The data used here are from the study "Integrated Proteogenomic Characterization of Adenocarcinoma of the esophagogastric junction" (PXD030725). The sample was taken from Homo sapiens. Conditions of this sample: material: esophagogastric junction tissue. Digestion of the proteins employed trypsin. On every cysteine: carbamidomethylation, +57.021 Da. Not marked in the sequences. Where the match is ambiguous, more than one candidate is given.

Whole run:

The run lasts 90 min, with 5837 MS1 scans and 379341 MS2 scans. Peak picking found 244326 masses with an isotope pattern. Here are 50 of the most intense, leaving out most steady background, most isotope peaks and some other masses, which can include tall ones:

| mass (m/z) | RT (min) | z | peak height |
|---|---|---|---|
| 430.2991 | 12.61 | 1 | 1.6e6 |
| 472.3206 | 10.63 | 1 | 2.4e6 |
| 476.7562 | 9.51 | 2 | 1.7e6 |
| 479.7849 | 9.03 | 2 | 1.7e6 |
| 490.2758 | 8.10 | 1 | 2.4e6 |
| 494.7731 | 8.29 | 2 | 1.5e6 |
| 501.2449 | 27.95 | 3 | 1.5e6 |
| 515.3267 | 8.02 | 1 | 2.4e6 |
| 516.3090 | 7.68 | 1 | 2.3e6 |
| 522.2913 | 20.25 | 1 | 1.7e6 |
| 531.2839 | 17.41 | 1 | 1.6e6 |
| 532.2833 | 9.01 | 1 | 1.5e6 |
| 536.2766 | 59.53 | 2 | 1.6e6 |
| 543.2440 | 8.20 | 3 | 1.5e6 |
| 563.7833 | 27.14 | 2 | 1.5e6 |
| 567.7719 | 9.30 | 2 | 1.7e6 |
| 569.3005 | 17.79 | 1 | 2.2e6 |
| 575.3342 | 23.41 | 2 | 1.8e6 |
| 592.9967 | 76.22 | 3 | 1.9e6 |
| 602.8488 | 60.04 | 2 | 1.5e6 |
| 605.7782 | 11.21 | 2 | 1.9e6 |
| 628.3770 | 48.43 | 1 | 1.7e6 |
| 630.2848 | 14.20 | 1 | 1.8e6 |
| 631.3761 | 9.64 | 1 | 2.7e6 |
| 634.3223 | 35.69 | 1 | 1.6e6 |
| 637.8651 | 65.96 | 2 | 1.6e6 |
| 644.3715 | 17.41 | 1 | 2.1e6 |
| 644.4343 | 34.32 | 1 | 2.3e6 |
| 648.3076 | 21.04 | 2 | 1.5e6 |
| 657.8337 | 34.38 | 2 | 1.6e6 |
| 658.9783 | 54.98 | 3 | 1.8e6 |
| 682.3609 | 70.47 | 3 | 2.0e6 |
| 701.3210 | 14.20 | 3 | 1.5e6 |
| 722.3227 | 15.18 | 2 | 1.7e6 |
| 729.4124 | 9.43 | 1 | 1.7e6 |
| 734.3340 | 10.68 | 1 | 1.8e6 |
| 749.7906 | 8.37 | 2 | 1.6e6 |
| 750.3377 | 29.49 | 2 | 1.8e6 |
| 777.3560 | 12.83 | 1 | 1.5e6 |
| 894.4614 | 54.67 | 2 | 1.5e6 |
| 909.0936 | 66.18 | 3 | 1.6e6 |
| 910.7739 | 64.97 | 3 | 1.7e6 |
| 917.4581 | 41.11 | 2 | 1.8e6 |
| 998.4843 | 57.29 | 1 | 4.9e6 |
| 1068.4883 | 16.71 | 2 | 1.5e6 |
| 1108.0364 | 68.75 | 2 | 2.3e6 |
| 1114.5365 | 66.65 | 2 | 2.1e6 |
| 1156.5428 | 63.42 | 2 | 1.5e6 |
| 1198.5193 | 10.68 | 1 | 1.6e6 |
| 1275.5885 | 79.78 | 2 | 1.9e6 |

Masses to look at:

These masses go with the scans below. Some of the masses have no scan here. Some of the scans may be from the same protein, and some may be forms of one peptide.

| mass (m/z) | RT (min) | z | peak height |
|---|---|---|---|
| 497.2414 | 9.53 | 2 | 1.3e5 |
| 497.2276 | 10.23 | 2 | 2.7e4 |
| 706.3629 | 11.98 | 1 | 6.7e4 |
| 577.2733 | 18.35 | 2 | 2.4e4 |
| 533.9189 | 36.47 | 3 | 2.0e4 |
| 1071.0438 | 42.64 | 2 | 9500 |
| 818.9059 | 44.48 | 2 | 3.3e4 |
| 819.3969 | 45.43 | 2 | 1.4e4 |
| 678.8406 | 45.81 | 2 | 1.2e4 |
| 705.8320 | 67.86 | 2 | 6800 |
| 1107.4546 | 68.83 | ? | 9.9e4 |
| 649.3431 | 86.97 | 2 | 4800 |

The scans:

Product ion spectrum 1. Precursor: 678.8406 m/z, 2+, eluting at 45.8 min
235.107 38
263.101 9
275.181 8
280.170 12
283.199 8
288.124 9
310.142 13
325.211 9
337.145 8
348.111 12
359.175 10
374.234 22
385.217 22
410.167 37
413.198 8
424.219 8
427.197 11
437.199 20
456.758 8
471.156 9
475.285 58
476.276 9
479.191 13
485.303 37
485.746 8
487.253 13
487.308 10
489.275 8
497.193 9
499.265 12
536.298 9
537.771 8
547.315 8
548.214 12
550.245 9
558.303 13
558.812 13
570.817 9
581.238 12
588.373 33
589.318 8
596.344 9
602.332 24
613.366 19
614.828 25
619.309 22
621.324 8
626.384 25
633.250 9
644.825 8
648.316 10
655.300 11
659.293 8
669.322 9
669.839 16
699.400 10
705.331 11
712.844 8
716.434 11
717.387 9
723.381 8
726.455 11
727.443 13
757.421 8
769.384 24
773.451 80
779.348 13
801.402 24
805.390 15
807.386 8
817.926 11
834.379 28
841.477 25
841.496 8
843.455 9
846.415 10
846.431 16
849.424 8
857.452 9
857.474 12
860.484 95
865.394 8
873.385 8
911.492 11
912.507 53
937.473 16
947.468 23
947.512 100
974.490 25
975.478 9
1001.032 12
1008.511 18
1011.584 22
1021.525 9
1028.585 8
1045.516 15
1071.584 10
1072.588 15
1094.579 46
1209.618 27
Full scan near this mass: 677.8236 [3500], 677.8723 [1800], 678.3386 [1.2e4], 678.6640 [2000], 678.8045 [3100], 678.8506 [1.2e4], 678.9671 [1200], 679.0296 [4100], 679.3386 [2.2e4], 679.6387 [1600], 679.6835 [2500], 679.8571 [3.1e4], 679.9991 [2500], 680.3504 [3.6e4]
Peptide call: FDFSSGQITQVK
Conf.: very high
Source protein: Exportin-1 (XPO1, O14980)
Peak labels: 235.107 = a2, 263.101 = b2, 374.234 = y3, 410.167 = b3, 475.285 = y4, 479.191 = b4-H2O, 497.193 = b4, 588.373 = y5, 669.839 = parent-H2O^2, 699.400 = y6-NH3, 716.434 = y6, 773.451 = y7, 843.455 = y8-NH3, 860.484 = y8, 947.512 = y9, 1094.579 = y10, 1209.618 = y11

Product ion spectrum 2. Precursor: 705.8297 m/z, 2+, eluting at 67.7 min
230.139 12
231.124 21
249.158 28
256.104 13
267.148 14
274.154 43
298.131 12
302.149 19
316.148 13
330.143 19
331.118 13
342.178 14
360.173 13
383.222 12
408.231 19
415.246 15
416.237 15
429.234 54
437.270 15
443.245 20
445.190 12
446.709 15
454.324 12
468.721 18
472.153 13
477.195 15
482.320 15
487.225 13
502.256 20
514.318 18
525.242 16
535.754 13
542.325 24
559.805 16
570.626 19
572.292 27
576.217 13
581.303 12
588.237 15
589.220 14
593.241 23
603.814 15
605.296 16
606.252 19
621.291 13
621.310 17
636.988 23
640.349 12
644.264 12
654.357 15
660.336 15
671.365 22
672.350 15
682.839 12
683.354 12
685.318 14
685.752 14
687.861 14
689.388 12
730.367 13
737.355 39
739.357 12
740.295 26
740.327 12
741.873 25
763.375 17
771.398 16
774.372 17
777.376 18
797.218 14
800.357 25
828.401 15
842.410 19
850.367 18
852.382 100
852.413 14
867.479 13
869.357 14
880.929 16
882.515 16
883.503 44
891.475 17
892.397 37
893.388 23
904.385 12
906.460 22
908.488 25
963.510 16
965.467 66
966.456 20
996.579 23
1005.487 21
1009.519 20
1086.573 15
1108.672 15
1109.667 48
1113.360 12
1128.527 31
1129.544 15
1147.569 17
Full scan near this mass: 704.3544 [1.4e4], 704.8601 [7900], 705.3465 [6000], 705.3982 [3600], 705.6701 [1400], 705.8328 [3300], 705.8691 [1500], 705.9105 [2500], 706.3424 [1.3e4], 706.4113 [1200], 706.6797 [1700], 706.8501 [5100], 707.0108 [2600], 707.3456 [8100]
Peptide call: VDTILEFSQNMN
Conf.: moderate
Source protein: Exportin-1 (XPO1, O14980), if the peptide is right
Peak labels: 316.148 = b3, 429.234 = b4, 542.325 = b5, 576.217 = y5-NH3, 593.241 = y5, 671.365 = b6, 740.295 = y6, 869.357 = y7, 1129.544 = b10-H2O, 1147.569 = b10

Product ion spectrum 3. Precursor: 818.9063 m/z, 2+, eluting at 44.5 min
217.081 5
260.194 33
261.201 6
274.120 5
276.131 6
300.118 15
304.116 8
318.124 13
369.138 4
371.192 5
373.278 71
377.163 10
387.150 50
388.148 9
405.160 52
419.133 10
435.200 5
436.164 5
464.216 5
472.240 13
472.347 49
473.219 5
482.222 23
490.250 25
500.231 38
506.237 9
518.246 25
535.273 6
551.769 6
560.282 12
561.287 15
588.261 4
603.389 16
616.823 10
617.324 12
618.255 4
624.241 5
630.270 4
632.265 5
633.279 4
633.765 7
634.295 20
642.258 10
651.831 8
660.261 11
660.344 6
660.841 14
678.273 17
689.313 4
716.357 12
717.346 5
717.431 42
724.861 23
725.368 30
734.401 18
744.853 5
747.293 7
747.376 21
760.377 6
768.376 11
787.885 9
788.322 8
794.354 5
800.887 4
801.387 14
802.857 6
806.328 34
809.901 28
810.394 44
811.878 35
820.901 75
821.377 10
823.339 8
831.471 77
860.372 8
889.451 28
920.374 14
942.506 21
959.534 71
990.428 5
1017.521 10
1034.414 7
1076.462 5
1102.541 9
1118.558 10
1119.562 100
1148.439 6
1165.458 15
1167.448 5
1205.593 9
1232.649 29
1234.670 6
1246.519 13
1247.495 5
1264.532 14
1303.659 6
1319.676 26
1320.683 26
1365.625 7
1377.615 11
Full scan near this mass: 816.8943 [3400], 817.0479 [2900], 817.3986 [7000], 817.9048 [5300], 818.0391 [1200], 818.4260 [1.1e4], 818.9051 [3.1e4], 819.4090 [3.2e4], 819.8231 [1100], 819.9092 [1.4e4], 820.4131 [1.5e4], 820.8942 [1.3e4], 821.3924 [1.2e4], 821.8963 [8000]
Peptide call: TSESLCQNNMVILK
Conf.: very high
Source protein: Exportin-1 (XPO1, O14980)
Peak labels: 217.081 = int(SE), 260.194 = y2, 274.120 = int(LC), 300.118 = b3-H2O, 318.124 = b3, 373.278 = y3, 377.163 = a4, 387.150 = b4-H2O, 405.160 = b4, 472.347 = y4, 490.250 = a5, 500.231 = b5-H2O, 518.246 = b5, 551.769 = y9-NH3^2, 560.282 = y9^2, 603.389 = y5, 616.823 = y10^2, 617.324 = y10^2+i, 651.831 = y11-NH3^2, 660.261 = b6-H2O, 660.344 = y11^2, 678.273 = b6, 716.357 = y12-NH3^2, 717.431 = y6, 724.861 = y12^2, 725.368 = y12^2+i, 768.376 = y13^2, 788.322 = b7-H2O, 806.328 = b7, 809.901 = parent-H2O^2, 810.394 = parent-NH3^2, 831.471 = y7, 920.374 = b8, 942.506 = y8-NH3, 959.534 = y8, 1034.414 = b9, 1102.541 = y9-NH3, 1119.562 = y9, 1148.439 = b10-NH3, 1165.458 = b10, 1232.649 = y10, 1246.519 = b11-H2O, 1247.495 = b11-NH3, 1264.532 = b11, 1319.676 = y11, 1320.683 = y11+i, 1377.615 = b12

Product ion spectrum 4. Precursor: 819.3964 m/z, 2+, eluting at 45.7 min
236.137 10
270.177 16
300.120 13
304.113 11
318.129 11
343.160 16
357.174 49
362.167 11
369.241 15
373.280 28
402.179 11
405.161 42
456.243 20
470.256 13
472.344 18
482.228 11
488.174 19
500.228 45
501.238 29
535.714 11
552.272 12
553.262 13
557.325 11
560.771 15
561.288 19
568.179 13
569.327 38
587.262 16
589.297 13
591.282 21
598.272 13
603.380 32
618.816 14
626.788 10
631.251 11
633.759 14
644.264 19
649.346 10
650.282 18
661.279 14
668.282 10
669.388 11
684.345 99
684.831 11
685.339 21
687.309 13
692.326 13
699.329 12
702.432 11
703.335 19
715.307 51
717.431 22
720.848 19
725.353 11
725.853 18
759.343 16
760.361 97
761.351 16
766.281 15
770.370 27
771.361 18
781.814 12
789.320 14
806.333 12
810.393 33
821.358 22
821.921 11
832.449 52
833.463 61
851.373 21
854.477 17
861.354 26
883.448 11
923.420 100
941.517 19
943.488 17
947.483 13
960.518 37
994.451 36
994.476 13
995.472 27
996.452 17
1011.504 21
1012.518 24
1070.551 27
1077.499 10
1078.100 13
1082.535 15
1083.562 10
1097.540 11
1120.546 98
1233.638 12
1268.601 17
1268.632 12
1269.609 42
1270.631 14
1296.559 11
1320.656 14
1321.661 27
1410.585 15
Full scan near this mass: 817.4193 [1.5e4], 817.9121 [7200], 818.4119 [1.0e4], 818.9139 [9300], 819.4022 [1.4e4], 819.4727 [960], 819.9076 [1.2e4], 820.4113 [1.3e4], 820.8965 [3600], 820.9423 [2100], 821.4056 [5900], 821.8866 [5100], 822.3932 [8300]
Compared with scan 3, the neutral mass is about 0.98 Da heavier. Recurring here: that scan's b3, b4, b7, y3, y4, y5 and y6. Shifted by that mass, divided by the ion's charge: scan 3's y7 to 832.449, y8 to 960.518, y9 to 1120.546, y9^2 to 560.771, y10 to 1233.638.
Peptide call: TSESLCQN[Deamidated]NMVILK
Conf.: high
Next best: TSESLCQNN[Deamidated]MVILK - very low
Too few site-determining ions to place the modification firmly.
Source protein: Exportin-1 (XPO1, O14980)
Peak labels, taking the likeliest candidate: 300.120 = b3-H2O, 304.113 = int(SES), 318.129 = b3, 373.280 = y3, 402.179 = int(LCQ), 405.161 = b4, 472.344 = y4, 500.228 = b5-H2O, 552.272 = y9-NH3^2, 560.771 = y9^2, 603.380 = y5, 717.431 = y6, 725.353 = y12^2, 725.853 = y12^2+i, 760.361 = y13-NH3^2, 806.333 = b7, 810.393 = parent-H2O^2, 832.449 = y7, 943.488 = y8-NH3, 960.518 = y8, 1120.546 = y9, 1233.638 = y10, 1320.656 = y11

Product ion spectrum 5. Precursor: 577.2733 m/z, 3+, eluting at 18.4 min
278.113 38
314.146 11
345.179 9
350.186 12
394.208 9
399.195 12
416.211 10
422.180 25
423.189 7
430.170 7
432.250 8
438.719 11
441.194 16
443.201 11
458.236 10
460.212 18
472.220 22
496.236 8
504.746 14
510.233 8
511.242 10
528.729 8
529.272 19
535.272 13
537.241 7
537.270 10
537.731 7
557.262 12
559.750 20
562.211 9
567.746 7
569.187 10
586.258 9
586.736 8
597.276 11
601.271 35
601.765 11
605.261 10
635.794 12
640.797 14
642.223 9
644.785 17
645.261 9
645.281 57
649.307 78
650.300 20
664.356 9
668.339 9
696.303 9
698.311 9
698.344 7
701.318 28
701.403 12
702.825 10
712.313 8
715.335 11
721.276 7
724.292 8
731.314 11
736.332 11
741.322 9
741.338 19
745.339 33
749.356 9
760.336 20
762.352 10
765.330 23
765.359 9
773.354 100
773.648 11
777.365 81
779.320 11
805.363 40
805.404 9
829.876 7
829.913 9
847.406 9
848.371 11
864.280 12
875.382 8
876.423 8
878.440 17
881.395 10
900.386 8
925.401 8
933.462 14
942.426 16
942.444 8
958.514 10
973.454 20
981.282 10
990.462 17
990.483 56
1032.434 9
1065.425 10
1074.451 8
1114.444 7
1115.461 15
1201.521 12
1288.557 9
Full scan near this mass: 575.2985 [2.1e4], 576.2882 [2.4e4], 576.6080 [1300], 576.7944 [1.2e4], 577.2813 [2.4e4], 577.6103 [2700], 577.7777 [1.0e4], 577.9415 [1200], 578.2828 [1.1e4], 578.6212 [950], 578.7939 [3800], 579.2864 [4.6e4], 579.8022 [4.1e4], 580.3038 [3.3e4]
Peptide call: AIGSISGAMHEEDEKR
Conf.: very high
Source protein: Exportin-1 (XPO1, O14980)
Peak labels: 345.179 = int(GSIS), 432.250 = y3, 528.729 = y8-NH3^2, 529.272 = y4-H2O, 537.241 = y8^2, 601.271 = y10^2, 644.785 = y11^2, 701.318 = y12^2, 736.332 = y13-NH3^2, 773.354 = y14^2, 805.363 = y6, 925.401 = y7-NH3, 942.426 = y7, 1201.521 = y10, 1288.557 = y11

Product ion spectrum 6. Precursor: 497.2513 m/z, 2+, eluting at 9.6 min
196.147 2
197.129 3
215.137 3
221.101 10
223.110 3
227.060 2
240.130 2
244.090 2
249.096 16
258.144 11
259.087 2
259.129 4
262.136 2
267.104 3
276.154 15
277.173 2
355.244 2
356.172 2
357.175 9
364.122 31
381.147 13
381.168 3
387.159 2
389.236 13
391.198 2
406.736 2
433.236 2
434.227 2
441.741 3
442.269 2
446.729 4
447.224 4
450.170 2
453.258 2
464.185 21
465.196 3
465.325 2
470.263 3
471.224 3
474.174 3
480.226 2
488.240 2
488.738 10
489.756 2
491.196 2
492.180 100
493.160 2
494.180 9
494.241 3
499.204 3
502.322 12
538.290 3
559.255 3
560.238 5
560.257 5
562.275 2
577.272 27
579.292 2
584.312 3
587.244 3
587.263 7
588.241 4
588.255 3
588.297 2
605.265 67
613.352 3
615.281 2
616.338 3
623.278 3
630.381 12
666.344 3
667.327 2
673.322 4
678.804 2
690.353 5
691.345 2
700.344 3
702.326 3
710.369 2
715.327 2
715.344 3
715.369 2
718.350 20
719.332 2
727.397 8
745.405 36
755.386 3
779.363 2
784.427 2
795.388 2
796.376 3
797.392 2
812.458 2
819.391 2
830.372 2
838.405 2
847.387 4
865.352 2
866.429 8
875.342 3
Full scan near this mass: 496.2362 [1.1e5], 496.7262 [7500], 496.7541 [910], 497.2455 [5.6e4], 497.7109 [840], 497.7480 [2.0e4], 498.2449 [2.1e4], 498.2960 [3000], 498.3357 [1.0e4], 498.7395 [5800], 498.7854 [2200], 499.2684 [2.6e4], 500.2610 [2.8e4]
Peptide call: [Glu->pyro-Glu]-EHDQLIEK
Conf.: high
Source protein: Exportin-1 (XPO1, O14980)
Peak labels: 221.101 = a2, 244.090 = int(DQ), 249.096 = b2, 258.144 = y2-H2O, 259.129 = y2-NH3, 276.154 = y2, 357.175 = int(DQL), 364.122 = b3, 381.147 = int(HDQ), 389.236 = y3, 441.741 = y7^2, 464.185 = a4, 474.174 = b4-H2O, 488.240 = parent-H2O^2, 488.738 = parent-NH3^2, 492.180 = b4, 502.322 = y4, 577.272 = a5, 587.263 = b5-H2O, 588.241 = b5-NH3, 605.265 = b5, 613.352 = y5-NH3, 630.381 = y5, 690.353 = a6, 700.344 = b6-H2O, 718.350 = b6, 727.397 = y6-H2O, 745.405 = y6, 819.391 = a7, 830.372 = b7-NH3, 847.387 = b7

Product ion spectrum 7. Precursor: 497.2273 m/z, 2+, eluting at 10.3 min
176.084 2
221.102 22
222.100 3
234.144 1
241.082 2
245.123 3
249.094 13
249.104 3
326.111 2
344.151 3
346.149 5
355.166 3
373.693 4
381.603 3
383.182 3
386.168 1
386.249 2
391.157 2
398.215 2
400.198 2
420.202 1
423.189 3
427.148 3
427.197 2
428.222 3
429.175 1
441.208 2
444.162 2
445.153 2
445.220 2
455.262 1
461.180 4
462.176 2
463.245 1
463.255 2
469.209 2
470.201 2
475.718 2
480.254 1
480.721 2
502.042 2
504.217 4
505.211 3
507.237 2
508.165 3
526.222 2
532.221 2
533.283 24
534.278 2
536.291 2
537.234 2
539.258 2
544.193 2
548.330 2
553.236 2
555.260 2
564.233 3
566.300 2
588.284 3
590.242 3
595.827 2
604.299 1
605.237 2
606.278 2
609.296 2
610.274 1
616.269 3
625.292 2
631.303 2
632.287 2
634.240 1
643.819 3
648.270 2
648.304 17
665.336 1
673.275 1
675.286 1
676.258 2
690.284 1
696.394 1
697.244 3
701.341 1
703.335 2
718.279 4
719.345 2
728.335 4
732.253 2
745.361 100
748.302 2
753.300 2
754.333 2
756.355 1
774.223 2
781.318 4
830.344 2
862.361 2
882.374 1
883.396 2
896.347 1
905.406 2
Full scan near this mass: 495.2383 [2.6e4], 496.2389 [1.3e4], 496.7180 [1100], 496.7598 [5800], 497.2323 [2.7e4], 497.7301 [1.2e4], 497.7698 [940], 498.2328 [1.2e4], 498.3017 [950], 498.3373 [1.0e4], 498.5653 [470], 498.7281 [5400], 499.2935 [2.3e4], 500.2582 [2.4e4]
Peptide call: unknown

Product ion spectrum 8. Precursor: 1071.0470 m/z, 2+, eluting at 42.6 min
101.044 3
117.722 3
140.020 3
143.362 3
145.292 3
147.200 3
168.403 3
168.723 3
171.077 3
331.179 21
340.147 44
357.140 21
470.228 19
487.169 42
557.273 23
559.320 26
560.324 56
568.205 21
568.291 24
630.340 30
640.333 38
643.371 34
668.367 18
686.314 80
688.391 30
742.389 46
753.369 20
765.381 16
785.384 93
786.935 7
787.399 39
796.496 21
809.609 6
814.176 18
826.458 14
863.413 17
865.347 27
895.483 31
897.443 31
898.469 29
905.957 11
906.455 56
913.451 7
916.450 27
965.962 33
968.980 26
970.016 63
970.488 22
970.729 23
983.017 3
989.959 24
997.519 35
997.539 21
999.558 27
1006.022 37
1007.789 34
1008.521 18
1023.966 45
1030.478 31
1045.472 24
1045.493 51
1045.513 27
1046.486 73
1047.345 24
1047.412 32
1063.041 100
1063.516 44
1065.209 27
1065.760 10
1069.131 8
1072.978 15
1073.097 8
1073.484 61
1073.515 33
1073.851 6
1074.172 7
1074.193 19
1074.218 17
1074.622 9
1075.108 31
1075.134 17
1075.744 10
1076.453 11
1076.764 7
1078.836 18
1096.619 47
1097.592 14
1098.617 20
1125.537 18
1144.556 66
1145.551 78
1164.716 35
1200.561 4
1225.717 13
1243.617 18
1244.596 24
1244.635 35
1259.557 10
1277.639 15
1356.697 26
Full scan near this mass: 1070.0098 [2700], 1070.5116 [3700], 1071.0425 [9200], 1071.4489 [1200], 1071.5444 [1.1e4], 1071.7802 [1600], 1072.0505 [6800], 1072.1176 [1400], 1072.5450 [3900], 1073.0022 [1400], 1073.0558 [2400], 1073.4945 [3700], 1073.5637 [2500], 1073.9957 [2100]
Peptide call: MAKPEEVLVVENDQGEVVR
Conf.: very high
Source protein: Exportin-1 (XPO1, O14980)
Peak labels: 331.179 = b3, 557.273 = b5, 559.320 = y5, 686.314 = b6, 785.384 = b7, 897.443 = y16-NH3^2, 898.469 = b8, 905.957 = y16^2, 916.450 = y8, 970.016 = y17^2, 997.539 = b9, 1045.493 = y9, 1096.619 = b10, 1144.556 = y10, 1145.551 = y10+i, 1243.617 = y11, 1356.697 = y12

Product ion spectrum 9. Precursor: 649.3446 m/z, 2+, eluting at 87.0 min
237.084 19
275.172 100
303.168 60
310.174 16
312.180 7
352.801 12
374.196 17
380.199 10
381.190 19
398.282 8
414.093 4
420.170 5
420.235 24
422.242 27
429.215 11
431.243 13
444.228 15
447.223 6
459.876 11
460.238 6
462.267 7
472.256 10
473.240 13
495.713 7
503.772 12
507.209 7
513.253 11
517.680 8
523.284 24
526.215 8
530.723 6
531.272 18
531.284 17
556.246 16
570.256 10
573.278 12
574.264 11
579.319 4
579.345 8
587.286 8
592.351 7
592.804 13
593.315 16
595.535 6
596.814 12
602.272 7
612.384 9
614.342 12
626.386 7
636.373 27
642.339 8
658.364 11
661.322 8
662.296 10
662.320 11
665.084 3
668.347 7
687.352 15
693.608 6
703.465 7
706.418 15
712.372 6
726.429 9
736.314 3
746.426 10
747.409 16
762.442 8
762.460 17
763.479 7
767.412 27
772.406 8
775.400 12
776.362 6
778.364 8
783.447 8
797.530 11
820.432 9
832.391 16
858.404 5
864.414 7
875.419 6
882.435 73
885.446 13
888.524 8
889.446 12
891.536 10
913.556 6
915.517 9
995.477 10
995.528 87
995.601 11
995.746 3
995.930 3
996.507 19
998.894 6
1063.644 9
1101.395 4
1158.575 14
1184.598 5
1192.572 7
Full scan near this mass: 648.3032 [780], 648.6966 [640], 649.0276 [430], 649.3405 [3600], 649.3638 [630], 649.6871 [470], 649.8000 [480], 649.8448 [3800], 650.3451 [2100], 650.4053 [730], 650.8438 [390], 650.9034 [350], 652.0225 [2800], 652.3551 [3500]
Peptide call: [Delta:H(2)C(2)]-IYLDMLNVYK
Conf.: moderate
Source protein: Exportin-1 (XPO1, O14980), if the peptide is right
Peak labels: 275.172 = a2, 303.168 = b2, 310.174 = y2, 473.240 = int(LDML), 523.284 = y4, 531.284 = b4, 636.373 = y5, 662.320 = b5, 747.409 = a6, 767.412 = y6, 775.400 = b6, 864.414 = y7-H2O, 882.435 = y7, 889.446 = b7, 995.528 = y8, 1158.575 = y9

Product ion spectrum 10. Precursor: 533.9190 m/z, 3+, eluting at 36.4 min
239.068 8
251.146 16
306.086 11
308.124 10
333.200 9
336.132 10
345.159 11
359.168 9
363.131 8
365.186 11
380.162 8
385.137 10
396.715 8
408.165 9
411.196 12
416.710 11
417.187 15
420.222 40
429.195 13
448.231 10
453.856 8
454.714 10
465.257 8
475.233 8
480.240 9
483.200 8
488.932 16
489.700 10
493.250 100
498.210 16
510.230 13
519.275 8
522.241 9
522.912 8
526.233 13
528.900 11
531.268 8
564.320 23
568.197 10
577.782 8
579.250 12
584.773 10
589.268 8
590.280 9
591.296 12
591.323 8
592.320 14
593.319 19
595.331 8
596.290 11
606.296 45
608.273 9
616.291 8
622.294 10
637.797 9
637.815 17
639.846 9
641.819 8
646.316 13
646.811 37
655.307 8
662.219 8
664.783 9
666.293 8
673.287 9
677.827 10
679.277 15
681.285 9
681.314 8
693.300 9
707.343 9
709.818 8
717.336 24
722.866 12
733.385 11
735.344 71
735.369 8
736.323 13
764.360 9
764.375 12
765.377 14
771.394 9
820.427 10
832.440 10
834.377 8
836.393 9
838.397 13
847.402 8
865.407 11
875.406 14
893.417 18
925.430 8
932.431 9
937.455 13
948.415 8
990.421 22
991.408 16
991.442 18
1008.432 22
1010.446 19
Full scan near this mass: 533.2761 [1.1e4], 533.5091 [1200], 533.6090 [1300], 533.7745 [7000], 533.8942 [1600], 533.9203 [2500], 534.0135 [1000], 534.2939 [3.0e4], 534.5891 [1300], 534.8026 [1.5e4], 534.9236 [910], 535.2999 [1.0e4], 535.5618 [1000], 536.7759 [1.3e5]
Peptide call: LHNQVN[Deamidated]GTEWSWK
Conf.: very high
Source protein: Exportin-1 (XPO1, O14980)
Peak labels: 251.146 = b2, 359.168 = y5-H2O^2, 365.186 = b3, 420.222 = y3, 465.257 = a4, 475.233 = b4-H2O, 493.250 = b4, 564.320 = a5, 589.268 = y4-NH3, 592.320 = b5, 606.296 = y4, 666.293 = y11-H2O^2, 707.343 = b6, 717.336 = y5-H2O, 735.344 = y5, 764.375 = b7, 836.393 = y6, 847.402 = b8-H2O, 865.407 = b8, 875.406 = y7-H2O, 893.417 = y7, 990.421 = y8-H2O, 991.408 = y8-NH3, 1008.432 = y8

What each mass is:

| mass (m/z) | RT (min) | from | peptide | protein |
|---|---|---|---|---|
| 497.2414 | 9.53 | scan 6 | [Glu->pyro-Glu]-EHDQLIEK | XPO1 |
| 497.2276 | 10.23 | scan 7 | unlabelled | - |
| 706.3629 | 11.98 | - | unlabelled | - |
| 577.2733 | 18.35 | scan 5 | AIGSISGAMHEEDEKR | XPO1 |
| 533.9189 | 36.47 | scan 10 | LHNQVN[Deamidated]GTEWSWK | XPO1 |
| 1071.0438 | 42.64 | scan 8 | MAKPEEVLVVENDQGEVVR | XPO1 |
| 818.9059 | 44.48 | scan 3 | TSESLCQNNMVILK | XPO1 |
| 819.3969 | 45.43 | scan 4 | TSESLCQN[Deamidated]NMVILK (site uncertain) | XPO1 |
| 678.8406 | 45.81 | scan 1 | FDFSSGQITQVK | XPO1 |
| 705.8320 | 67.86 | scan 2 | VDTILEFSQNMN (uncertain) | XPO1, if the peptide is right |
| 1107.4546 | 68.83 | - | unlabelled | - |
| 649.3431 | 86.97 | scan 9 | [Delta:H(2)C(2)]-IYLDMLNVYK (uncertain) | XPO1, if the peptide is right |

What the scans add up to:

- Scans 1, 3, 4, 5, 6, 8 and 10: 6 peptides of Exportin-1 (XPO1, O14980). These scans cover residues 159-172, 179-190, 332-339, 424-442, 480-492 and 500-515 of its 1071 residues. Scans 2 and 9 may belong here too.